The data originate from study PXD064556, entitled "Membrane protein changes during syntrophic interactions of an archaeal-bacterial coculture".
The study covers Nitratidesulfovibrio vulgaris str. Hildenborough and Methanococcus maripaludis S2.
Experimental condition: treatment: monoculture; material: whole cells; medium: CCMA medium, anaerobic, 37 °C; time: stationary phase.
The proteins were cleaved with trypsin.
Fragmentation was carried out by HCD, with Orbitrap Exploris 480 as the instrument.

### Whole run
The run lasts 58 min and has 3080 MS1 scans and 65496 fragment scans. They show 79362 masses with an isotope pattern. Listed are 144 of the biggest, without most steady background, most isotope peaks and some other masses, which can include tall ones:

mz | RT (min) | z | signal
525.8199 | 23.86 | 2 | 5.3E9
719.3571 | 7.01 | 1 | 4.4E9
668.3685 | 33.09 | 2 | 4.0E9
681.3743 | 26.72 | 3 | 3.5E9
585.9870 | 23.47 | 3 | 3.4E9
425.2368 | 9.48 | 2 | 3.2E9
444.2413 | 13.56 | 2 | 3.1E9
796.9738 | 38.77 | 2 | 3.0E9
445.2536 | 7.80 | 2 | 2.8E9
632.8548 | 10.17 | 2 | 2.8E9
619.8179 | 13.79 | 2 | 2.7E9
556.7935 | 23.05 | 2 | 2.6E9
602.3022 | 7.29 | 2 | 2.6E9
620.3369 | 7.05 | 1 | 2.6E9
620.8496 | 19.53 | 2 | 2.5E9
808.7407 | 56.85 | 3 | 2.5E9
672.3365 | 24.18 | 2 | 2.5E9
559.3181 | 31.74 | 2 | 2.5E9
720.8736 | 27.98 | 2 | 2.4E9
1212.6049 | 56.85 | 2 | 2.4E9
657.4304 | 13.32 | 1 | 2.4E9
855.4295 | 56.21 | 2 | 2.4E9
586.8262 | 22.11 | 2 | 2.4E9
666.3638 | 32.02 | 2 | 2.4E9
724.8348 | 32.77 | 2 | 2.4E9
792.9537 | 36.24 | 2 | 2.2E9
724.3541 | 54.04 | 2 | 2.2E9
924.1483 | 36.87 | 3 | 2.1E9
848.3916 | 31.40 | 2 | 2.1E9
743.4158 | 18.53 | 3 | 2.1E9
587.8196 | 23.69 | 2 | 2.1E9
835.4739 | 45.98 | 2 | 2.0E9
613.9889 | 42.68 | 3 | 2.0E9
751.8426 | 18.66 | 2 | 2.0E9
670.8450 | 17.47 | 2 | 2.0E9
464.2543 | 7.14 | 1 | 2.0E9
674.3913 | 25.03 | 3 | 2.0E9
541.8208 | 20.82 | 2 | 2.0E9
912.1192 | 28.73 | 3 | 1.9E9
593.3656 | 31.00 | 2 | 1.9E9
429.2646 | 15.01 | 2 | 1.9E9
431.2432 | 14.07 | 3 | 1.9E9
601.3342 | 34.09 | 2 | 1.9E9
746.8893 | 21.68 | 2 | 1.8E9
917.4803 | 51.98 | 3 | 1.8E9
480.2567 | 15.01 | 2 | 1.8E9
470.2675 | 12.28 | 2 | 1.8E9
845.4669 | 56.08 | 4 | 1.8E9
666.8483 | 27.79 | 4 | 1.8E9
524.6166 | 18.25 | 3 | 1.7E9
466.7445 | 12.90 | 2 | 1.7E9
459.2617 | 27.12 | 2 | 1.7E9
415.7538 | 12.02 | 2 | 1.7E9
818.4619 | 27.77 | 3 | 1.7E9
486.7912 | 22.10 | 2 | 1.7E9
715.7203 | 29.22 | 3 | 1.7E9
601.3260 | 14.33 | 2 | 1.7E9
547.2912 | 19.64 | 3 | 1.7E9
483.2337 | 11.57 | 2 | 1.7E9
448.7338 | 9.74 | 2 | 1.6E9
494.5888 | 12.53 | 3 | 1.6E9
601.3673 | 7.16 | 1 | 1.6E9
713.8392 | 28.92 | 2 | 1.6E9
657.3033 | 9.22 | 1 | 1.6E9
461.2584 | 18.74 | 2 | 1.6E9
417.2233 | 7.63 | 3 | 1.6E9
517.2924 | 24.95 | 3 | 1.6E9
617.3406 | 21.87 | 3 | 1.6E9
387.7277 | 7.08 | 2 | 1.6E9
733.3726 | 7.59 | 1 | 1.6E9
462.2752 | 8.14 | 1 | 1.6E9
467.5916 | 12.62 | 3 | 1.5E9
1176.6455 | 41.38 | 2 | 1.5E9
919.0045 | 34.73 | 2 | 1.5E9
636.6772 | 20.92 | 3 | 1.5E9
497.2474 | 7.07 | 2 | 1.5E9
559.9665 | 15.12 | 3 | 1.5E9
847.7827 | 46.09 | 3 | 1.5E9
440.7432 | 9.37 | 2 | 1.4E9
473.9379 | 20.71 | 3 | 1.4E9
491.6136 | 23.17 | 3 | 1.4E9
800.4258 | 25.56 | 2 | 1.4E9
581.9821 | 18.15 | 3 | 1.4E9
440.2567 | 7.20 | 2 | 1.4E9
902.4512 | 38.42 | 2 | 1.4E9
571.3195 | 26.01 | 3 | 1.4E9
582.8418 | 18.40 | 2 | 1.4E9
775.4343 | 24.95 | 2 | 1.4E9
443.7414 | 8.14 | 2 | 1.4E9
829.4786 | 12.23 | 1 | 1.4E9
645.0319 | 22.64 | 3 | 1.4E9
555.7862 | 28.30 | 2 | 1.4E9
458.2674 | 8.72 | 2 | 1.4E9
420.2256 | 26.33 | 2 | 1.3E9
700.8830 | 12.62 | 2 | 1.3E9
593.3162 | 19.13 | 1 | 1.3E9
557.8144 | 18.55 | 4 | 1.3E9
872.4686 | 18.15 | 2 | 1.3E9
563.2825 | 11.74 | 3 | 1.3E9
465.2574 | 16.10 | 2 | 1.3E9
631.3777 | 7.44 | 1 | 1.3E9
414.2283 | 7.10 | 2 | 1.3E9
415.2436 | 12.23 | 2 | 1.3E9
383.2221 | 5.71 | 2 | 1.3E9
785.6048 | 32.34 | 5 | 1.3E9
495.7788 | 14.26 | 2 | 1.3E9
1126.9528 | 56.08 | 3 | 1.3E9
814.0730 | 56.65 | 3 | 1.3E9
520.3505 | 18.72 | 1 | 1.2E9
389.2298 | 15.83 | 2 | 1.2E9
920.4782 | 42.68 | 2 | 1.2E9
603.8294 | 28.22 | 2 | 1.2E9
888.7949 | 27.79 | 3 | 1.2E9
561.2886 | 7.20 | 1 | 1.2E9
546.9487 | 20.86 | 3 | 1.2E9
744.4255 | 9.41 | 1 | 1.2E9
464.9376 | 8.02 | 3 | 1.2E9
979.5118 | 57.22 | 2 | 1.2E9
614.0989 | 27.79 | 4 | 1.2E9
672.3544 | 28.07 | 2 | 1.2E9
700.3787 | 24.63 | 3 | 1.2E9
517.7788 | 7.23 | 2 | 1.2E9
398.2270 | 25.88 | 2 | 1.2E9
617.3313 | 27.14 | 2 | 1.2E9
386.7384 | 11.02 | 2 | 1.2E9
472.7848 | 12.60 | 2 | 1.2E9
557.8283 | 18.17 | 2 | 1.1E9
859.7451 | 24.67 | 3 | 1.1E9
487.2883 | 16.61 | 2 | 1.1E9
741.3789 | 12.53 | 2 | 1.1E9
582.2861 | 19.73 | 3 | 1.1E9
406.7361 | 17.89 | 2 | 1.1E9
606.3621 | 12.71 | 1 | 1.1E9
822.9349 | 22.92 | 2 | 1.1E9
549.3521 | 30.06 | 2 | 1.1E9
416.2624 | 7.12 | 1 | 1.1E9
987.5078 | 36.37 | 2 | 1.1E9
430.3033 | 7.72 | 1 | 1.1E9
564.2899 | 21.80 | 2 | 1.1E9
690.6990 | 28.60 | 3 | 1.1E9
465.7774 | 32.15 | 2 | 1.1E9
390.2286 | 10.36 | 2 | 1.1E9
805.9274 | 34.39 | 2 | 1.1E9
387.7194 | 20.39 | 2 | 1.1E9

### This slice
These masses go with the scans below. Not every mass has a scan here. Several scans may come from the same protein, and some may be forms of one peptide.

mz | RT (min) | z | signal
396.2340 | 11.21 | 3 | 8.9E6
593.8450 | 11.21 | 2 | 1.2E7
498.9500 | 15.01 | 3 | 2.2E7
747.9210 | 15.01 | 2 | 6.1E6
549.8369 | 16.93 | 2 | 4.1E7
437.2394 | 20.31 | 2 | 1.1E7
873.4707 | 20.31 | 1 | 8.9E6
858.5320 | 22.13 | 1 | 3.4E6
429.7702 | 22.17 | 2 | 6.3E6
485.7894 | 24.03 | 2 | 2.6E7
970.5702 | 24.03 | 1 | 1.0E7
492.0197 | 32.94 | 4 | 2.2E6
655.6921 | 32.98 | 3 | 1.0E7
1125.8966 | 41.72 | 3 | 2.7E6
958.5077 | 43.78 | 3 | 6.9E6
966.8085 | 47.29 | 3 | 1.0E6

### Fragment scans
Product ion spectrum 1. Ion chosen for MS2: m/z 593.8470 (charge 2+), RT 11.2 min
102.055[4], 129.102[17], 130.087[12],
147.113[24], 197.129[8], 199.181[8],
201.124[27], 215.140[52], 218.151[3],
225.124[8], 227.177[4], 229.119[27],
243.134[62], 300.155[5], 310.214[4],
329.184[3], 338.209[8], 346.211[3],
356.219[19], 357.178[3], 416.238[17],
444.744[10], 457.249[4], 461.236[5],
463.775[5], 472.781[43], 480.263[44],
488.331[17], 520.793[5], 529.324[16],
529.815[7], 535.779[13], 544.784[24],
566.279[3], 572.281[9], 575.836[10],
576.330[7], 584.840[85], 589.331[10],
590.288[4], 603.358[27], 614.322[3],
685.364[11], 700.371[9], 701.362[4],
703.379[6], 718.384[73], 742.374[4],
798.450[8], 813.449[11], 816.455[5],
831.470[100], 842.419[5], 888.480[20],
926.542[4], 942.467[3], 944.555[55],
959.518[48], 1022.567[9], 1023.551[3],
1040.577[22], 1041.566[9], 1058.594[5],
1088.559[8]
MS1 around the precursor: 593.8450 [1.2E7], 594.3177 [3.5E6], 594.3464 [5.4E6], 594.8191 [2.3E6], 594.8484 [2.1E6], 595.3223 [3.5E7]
Fragment ions: y1 (147.113), y4 (488.331), y5 (603.358), y6 (718.384), y7 (831.470), y7++ (416.238), y8 (944.555), y8++ (472.781), y9++ (529.324), b2 (243.134), b3 (356.219), b9 (1040.577), b9++ (520.793), y1-H2O (129.102), y1-NH3 (130.087), y6-H2O (700.371), y6-NH3 (701.362), y8-H2O (926.542), y8-H2O++ (463.775), b2-H2O (225.124), b3-H2O (338.209), b9-H2O (1022.567), b9-NH3 (1023.551), a1 (102.055), a2 (215.140), precursor-H2O++ (584.840), internal LI-CO (199.181), internal ID-CO (201.124), internal LI (227.177), internal ID (229.119)
Putative IDs:
1. ELIIDDRGKK: almost certain
From: SAM (And some other nucleotide) binding motif (MMP1375, Q6LXH6)

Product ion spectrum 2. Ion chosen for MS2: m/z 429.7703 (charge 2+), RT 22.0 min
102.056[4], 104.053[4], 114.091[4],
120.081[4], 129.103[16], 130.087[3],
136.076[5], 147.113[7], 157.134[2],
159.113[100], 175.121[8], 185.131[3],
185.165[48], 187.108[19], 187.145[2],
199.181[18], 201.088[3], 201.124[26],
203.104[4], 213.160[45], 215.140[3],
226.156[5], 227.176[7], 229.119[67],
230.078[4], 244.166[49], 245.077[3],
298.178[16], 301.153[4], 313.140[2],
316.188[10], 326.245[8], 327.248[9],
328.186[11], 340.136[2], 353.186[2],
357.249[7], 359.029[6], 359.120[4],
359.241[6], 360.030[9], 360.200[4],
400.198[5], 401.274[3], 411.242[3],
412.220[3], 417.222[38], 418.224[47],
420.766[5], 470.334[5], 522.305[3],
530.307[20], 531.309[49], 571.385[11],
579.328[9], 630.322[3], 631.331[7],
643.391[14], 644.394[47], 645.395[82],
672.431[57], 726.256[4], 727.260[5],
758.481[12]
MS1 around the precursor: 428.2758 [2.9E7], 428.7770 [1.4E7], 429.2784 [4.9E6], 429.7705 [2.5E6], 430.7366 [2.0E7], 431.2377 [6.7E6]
Fragment ions: y1 (147.113), y2 (244.166), y3 (357.249), y4 (470.334), y5 (571.385), y6 (672.431), b2 (187.108), y1-H2O (129.103), y1-NH3 (130.087), y2-H2O (226.156), a2 (159.113), precursor-H2O++ (420.766), internal TTL-H2O (298.178), internal TTL (316.188)
Putative IDs:
1. SVTTLLPK: almost certain
From: SAM (And some other nucleotide) binding motif (MMP1375, Q6LXH6)
Probable second peptide in the scan: VLLIGGGAR/2 at m/z 428.28, with y1 (175.121), b2 (213.160), b3 (326.245), y4 (360.200), y5 (417.222), y6 (530.307), y7 (643.391)

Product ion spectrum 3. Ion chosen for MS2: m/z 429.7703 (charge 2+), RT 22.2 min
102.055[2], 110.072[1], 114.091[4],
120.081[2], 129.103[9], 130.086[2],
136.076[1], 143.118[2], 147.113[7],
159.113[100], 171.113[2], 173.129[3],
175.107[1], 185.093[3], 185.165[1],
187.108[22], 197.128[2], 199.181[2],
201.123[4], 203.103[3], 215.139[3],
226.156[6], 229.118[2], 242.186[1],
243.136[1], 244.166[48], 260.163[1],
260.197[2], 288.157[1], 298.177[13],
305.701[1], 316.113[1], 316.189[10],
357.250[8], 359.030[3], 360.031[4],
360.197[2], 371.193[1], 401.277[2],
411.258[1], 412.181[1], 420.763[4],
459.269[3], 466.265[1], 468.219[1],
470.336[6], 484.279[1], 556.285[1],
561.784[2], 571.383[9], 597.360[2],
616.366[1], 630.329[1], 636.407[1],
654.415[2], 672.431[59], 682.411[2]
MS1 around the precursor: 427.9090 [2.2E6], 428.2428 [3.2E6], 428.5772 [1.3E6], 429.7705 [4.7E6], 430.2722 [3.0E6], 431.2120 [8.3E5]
The same precursor as scan 2 and at about the same time. The peaks in common include that scan's b2, y1, y2, y3, y4, y5 and y6.
Fragment ions: y1 (147.113), y2 (244.166), y3 (357.250), y4 (470.336), y5 (571.383), y6 (672.431), b2 (187.108), b3 (288.157), y1-H2O (129.103), y1-NH3 (130.086), y2-H2O (226.156), y6-H2O (654.415), b4-H2O (371.193), b5-H2O (484.279), b6-H2O (597.360), a2 (159.113), a3 (260.163), precursor-H2O++ (420.763), internal VT-CO (173.129), internal TT-CO (175.107), internal TT-H2O (185.093), internal TL-H2O (197.128), internal VT (201.123), internal TT (203.103), internal TL (215.139), internal TTL-H2O (298.177), internal TTL (316.189)
Putative IDs:
1. SVTTLLPK: almost certain
From: SAM (And some other nucleotide) binding motif (MMP1375, Q6LXH6)

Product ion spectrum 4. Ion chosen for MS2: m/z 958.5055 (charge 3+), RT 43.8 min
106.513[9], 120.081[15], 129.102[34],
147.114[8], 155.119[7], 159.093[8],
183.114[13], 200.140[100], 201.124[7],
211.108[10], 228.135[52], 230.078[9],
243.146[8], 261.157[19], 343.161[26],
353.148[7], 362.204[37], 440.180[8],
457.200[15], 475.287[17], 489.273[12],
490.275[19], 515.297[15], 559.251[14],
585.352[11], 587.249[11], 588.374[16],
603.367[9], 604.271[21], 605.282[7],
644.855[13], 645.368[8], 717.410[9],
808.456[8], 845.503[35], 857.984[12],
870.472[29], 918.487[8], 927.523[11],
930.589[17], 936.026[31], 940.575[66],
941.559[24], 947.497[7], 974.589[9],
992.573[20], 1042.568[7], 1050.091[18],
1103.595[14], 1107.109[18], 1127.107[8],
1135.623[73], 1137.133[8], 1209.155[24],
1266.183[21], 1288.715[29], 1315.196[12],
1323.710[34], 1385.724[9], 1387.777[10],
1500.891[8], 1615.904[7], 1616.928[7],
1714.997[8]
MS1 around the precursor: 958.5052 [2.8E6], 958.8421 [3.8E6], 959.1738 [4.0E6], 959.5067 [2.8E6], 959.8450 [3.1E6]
Fragment ions: y1 (147.114), y2 (261.157), y3 (362.204), y4 (475.287), y5 (588.374), y8 (845.503), y10 (1103.595), y12 (1288.715), y12++ (644.855), y13 (1387.777), y14 (1500.891), y15 (1615.904), y15++ (808.456), y16++ (857.984), y18++ (936.026), y19++ (992.573), y20++ (1050.091), y21++ (1107.109), y22++ (1135.623), y23++ (1209.155), y24++ (1266.183), y25++ (1323.710), b2 (228.135), b3 (343.161), b4 (457.200), b5 (604.271), y1-H2O (129.102), y2-H2O (243.146), y18-NH3++ (927.523), y22-NH3++ (1127.107), y25-NH3++ (1315.196), b2-NH3 (211.108), b4-NH3 (440.180), b5-NH3 (587.249), a2 (200.140), internal SI-H2O (183.114), internal SI (201.124), internal DN (230.078), immonium F (120.081)
Putative IDs:
1. NLDNFGNDLGVVDLVGKEEGSILITNK: almost certain
From: SAM (And some other nucleotide) binding motif (MMP1375, Q6LXH6)

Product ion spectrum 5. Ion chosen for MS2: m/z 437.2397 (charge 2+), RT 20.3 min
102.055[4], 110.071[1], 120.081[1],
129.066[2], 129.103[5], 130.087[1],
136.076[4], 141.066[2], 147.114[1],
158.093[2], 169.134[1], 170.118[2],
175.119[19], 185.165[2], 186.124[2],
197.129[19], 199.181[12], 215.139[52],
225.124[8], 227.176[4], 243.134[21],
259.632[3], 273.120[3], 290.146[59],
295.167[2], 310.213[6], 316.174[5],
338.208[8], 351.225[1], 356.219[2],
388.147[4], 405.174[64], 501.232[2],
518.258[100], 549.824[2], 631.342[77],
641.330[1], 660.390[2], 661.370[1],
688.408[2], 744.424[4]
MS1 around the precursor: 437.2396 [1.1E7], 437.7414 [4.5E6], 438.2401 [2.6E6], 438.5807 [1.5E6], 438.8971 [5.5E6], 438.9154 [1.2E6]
Against scan 1, this peptide measures about 313.21 Da lighter. Recurring here: scan 1's b2 and b3. Moved by the same mass, divided by the ion's charge: scan 1's y4 to 175.119 (y1 here), y5 to 290.146 (y2 here), y6 to 405.174 (y3 here), y7 to 518.258 (y4 here), y7++ to 259.632 (y4++ here).
Fragment ions: y1 (175.119), y2 (290.146), y3 (405.174), y4 (518.258), y4++ (259.632), y5 (631.342), y5++ (316.174), y6 (744.424), b2 (243.134), b3 (356.219), y1-NH3 (158.093), y2-NH3 (273.120), y3-NH3 (388.147), y4-NH3 (501.232), b2-H2O (225.124), b3-H2O (338.208), a1 (102.055), a2 (215.139), internal LI-CO (199.181), internal LI (227.176)
Putative IDs:
1. ELIIDDR: almost certain
From: SAM (And some other nucleotide) binding motif (MMP1375, Q6LXH6)

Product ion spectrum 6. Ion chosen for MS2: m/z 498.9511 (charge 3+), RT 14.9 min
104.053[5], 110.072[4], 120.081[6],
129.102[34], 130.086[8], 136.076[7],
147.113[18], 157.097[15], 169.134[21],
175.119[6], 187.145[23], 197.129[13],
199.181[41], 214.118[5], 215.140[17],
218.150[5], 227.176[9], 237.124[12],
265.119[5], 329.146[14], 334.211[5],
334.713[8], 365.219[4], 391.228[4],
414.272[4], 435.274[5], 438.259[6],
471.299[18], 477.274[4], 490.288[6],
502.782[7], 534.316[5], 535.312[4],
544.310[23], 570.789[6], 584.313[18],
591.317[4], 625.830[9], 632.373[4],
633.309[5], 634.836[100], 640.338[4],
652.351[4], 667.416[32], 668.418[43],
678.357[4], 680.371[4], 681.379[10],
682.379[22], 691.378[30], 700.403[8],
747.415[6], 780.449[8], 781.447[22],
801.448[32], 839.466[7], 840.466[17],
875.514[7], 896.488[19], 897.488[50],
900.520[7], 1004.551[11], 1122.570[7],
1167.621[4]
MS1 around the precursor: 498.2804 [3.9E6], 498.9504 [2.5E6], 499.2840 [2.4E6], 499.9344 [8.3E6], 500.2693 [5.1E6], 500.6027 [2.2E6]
Fragment ions: y1 (147.113), y2 (218.150), y3 (365.219), y5 (591.317), y6 (747.415), y7 (875.514), y7++ (438.259), y8 (1004.551), y8++ (502.782), y9 (1167.621), y9++ (584.313), y10++ (634.836), y11++ (691.378), b2 (227.176), y1-H2O (129.102), y1-NH3 (130.086), y10-H2O++ (625.830), y11-H2O++ (682.379), a2 (199.181), immonium F (120.081), immonium Y (136.076)
Putative IDs:
1. IITYEKRPEFAK: almost certain
From: SAM (And some other nucleotide) binding motif (MMP1375, Q6LXH6)
Probable second peptide in the scan: VGGDPVGGPIK/2 at m/z 498.28, with b2 (157.097), b3 (214.118), b4 (329.146), y4 (414.272), y7 (667.416), y9 (839.466), y10 (896.488)

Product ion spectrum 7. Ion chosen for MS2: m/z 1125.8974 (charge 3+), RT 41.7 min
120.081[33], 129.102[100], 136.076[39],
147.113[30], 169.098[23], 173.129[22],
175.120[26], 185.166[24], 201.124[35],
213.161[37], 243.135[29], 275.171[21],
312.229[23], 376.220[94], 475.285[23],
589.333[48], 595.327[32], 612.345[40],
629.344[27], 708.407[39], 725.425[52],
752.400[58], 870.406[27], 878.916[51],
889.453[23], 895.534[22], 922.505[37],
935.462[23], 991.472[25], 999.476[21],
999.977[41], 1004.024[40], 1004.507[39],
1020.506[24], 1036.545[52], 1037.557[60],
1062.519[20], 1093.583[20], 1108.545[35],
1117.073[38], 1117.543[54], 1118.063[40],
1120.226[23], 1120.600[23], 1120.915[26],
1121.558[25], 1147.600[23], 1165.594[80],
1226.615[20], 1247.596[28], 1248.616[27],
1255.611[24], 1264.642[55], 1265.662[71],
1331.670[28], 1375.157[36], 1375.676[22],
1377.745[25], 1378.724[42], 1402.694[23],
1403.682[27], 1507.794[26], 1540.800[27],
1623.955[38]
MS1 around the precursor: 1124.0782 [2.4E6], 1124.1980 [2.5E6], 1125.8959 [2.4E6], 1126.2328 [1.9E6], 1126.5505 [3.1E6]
Fragment ions: y1 (147.113), y2 (275.171), y3 (376.220), y4 (475.285), y5 (589.333), y6 (752.400), y8 (922.505), y9 (1036.545), y10 (1165.594), y11 (1264.642), y12 (1377.745), b5 (612.345), b6 (725.425), b8 (895.534), b17++ (999.476), b22++ (1255.611), y1-H2O (129.102), b5-NH3 (595.327), b6-NH3 (708.407), b10-NH3 (1108.545), immonium Y (136.076), b17++ 13C (999.977)
Putative IDs:
1. QNQKIIGIDDENEEEIEIVENGLYNVTQK selected as M+1: about even
2. QNQKIIGIDDEDEEEIEIVENGLYNVTQK: less likely
More than one peptide fits the precursor and some of the fragments.

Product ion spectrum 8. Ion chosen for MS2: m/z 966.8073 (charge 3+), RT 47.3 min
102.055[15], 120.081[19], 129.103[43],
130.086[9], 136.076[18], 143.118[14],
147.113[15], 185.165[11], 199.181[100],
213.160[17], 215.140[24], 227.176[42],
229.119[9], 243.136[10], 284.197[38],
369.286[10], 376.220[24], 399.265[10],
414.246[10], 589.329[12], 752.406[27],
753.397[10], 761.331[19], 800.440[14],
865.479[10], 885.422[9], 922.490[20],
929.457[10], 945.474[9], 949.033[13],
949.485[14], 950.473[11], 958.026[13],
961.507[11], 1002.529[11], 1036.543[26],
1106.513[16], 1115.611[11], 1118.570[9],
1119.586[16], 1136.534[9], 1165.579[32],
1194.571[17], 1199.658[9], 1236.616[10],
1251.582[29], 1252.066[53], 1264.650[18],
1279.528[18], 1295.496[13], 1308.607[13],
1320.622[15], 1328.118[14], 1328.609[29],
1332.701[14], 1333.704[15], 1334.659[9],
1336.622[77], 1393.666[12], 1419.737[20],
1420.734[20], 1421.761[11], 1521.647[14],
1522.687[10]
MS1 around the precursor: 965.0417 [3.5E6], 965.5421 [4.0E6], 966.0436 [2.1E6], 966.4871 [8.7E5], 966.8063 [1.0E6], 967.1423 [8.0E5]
Fragment ions: y1 (147.113), y3 (376.220), y5 (589.329), y6 (752.406), y7 (865.479), y8 (922.490), y9 (1036.543), y10 (1165.579), y11 (1264.650), y16++ (950.473), y19++ (1136.534), y21++ (1251.582), y23++ (1336.622), b2 (227.176), b3 (284.197), b11 (1279.528), b13 (1521.647), y1-H2O (129.103), y1-NH3 (130.086), y23-NH3++ (1328.118), a2 (199.181), internal IV-CO (185.165), internal IV (213.160), internal EI-CO (215.140), internal ID (229.119), internal EI (243.136), immonium E (102.055), immonium Y (136.076), y23-NH3++ 13C (1328.609)
Putative IDs:
1. IIGIDDENEEEIEIVENGLYNVTQK with a sodium ion in place of a proton (+21.982 Da) (unlocalised): highly likely
From: SAM (And some other nucleotide) binding motif (MMP1375, Q6LXH6)

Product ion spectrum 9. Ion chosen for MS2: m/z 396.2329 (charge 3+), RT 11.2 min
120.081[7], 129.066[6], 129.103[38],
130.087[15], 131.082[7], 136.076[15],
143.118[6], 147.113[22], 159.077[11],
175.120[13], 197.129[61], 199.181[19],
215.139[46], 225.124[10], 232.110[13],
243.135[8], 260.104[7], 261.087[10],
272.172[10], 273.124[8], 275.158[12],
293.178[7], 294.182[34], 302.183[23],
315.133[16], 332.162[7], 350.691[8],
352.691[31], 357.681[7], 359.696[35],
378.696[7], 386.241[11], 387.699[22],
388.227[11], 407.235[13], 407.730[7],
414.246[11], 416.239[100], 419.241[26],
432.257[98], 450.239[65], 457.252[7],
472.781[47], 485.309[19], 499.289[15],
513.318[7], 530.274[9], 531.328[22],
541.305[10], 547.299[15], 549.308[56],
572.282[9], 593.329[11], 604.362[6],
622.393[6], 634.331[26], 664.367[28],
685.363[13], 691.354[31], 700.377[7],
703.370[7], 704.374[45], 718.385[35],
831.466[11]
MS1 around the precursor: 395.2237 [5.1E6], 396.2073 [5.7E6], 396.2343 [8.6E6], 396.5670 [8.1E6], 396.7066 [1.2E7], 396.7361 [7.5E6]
Same neutral mass as scan 1, at another charge and at about the same time. The peaks in common include that scan's b2, y1, y6, y7, y7++ and y8++.
Fragment ions: y1 (147.113), y5++ (302.183), y6 (718.385), y6++ (359.696), y7 (831.466), y7++ (416.239), y8++ (472.781), b2 (243.135), y1-H2O (129.103), y1-NH3 (130.087), y5-H2O++ (293.178), y6-H2O (700.377), y6-H2O++ (350.691), y7-H2O++ (407.235), y7-NH3++ (407.730), b2-H2O (225.124), a2 (215.139), internal DRGK (457.252)
Putative IDs:
1. ELIIDDRGKK: almost certain
From: SAM (And some other nucleotide) binding motif (MMP1375, Q6LXH6)
Probable second peptide in the scan: TGSQFPR/2 at m/z 396.71, with b2 (159.077), y1 (175.120), y2 (272.172), y3 (419.241), y4 (547.299), y5 (634.331), y6 (691.354)

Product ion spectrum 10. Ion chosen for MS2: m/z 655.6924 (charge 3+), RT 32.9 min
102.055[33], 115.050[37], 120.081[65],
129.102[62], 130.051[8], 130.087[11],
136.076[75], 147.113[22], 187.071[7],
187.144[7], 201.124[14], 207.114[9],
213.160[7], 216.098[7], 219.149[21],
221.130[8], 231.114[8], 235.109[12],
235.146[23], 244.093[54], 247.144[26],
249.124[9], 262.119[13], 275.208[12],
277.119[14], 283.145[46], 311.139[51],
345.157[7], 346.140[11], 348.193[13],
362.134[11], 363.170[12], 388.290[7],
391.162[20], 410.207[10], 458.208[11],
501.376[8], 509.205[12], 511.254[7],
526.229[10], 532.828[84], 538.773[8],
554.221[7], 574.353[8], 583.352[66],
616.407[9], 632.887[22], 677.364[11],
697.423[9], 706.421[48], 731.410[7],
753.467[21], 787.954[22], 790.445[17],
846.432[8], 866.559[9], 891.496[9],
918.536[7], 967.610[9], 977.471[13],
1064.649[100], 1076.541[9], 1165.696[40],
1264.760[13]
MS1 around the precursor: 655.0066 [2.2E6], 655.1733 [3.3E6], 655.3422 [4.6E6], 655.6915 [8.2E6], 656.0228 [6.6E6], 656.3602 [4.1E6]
Fragment ions: y1 (147.113), y2 (275.208), y3 (388.290), y4 (501.376), y5 (616.407), y6 (753.467), y9 (1064.649), y9++ (532.828), y10 (1165.696), y10++ (583.352), y11 (1264.760), y11++ (632.887), y12++ (706.421), y13++ (787.954), b2 (115.050), b3 (244.093), b4 (391.162), b5 (554.221), y1-H2O (129.102), y1-NH3 (130.087), a3 (216.098), a4 (363.170), a5 (526.229), internal GE (187.071), internal VT (201.124), internal FV-CO (219.149), internal FV (247.144), internal EF-CO (249.124), internal EF (277.119), internal FY-CO (283.145), internal FY (311.139), internal FVT (348.193), internal YFV (410.207), internal FYF (458.208), internal YFVT (511.254), internal PTIHDI (677.364), immonium E (102.055), immonium F (120.081), immonium Y (136.076)
Putative IDs:
1. GGEFYFVTPTIHDIIKK: almost certain
From: SAM (And some other nucleotide) binding motif (MMP1375, Q6LXH6)

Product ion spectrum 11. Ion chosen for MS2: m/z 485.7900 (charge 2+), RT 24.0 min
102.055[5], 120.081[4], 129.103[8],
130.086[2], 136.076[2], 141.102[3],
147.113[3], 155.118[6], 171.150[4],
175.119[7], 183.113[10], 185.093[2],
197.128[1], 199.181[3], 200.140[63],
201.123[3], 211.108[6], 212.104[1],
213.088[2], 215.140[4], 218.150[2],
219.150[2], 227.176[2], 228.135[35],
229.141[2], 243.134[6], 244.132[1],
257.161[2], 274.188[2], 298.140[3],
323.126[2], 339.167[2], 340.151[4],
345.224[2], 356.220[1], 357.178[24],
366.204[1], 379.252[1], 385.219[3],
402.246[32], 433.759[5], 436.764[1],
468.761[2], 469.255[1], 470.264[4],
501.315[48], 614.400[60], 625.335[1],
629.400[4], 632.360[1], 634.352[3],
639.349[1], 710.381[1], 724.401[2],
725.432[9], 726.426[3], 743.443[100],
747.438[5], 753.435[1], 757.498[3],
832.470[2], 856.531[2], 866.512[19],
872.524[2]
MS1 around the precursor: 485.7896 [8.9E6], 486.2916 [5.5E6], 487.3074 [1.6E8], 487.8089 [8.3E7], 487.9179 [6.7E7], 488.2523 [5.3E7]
Fragment ions: y1 (175.119), y2 (274.188), y3 (345.224), y4 (402.246), y5 (501.315), y6 (614.400), y7 (743.443), y8 (856.531), b2 (228.135), b3 (357.178), b4 (470.264), y2-NH3 (257.161), y4-NH3 (385.219), y7-H2O (725.432), b2-NH3 (211.108), b3-H2O (339.167), b3-NH3 (340.151), a2 (200.140), internal LE-CO (215.140), internal LE (243.134), internal LEI (356.220), immonium E (102.055)
Putative IDs:
1. NLEIVGAVR: almost certain
From: SAM (And some other nucleotide) binding motif (MMP1375, Q6LXH6)

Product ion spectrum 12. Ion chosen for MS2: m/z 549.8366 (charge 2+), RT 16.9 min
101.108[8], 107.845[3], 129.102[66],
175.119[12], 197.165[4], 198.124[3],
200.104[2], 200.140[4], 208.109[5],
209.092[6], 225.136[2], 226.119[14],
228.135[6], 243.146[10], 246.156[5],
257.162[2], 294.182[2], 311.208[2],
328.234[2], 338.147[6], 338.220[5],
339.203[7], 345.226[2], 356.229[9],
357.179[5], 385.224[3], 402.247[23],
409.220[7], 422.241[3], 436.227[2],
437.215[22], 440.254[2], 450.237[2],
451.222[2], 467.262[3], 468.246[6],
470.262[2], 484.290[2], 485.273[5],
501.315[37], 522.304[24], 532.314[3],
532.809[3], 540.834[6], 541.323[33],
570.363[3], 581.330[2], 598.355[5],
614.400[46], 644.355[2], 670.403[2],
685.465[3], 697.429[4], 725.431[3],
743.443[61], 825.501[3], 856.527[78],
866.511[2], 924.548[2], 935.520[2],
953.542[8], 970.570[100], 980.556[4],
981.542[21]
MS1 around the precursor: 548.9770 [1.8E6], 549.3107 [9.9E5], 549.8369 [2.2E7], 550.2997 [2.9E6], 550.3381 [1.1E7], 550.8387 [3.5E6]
Against scan 11, the neutral mass is about 128.09 Da heavier. Recurring here: scan 11's y1, y3, y4, y5, y6, y7 and y8. Shifted by that mass: scan 11's b2 to 356.229 (b3 here), b3 to 485.273 (b4 here), b4 to 598.355 (b5 here).
Fragment ions: y1 (175.119), y3 (345.226), y4 (402.247), y5 (501.315), y6 (614.400), y7 (743.443), y8 (856.527), y9 (970.570), b2 (243.146), b3 (356.229), b4 (485.273), b5 (598.355), b6 (697.429), b9 (924.548), y2-NH3 (257.162), y4-NH3 (385.224), y5-NH3 (484.290), y7-H2O (725.431), y9-NH3 (953.542), b2-H2O (225.136), b2-NH3 (226.119), b3-H2O (338.220), b3-NH3 (339.203), b4-H2O (467.262), b4-NH3 (468.246), b5-NH3 (581.330), a1 (101.108), a3 (328.234), a5 (570.363), precursor-H2O++ (540.834), precursor-NH3++ (541.323), internal NL-CO (200.140), internal NL (228.135), internal NLE (357.179), internal NLEI (470.262)
Putative IDs:
1. KNLEIVGAVR: almost certain
From: SAM (And some other nucleotide) binding motif (MMP1375, Q6LXH6)

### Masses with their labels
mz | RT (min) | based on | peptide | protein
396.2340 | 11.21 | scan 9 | ELIIDDRGKK | SAM (And some other nucleotide) binding motif (Q6LXH6)
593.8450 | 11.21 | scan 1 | ELIIDDRGKK | SAM (And some other nucleotide) binding motif (Q6LXH6)
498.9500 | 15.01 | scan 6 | IITYEKRPEFAK | SAM (And some other nucleotide) binding motif (Q6LXH6)
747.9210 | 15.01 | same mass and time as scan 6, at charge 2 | IITYEKRPEFAK | SAM (And some other nucleotide) binding motif (Q6LXH6)
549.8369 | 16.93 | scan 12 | KNLEIVGAVR | SAM (And some other nucleotide) binding motif (Q6LXH6)
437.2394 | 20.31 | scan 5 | ELIIDDR | SAM (And some other nucleotide) binding motif (Q6LXH6)
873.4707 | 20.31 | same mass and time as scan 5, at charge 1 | ELIIDDR | SAM (And some other nucleotide) binding motif (Q6LXH6)
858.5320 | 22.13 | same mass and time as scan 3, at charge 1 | SVTTLLPK | SAM (And some other nucleotide) binding motif (Q6LXH6)
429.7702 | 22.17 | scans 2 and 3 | SVTTLLPK | SAM (And some other nucleotide) binding motif (Q6LXH6)
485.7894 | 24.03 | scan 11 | NLEIVGAVR | SAM (And some other nucleotide) binding motif (Q6LXH6)
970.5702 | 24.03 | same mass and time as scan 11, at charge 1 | NLEIVGAVR | SAM (And some other nucleotide) binding motif (Q6LXH6)
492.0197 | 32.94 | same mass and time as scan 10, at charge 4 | GGEFYFVTPTIHDIIKK | SAM (And some other nucleotide) binding motif (Q6LXH6)
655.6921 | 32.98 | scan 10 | GGEFYFVTPTIHDIIKK | SAM (And some other nucleotide) binding motif (Q6LXH6)
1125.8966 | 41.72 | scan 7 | QNQKIIGIDDENEEEIEIVENGLYNVTQK selected as M+1 (uncertain) | -
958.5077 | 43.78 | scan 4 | NLDNFGNDLGVVDLVGKEEGSILITNK | SAM (And some other nucleotide) binding motif (Q6LXH6)
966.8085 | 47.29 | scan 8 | IIGIDDENEEEIEIVENGLYNVTQK, carrying a sodium ion in place of a proton (+21.982 Da) at an undetermined site | SAM (And some other nucleotide) binding motif (Q6LXH6)

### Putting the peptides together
- Scans 1, 2, 3, 4, 5, 6, 8, 9, 10, 11 and 12: 9 peptides of SAM (And some other nucleotide) binding motif (MMP1375, Q6LXH6). These scans cover residues 5-14, 20-63, 67-74, 115-126, 130-139 and 144-168 of its 292 residues.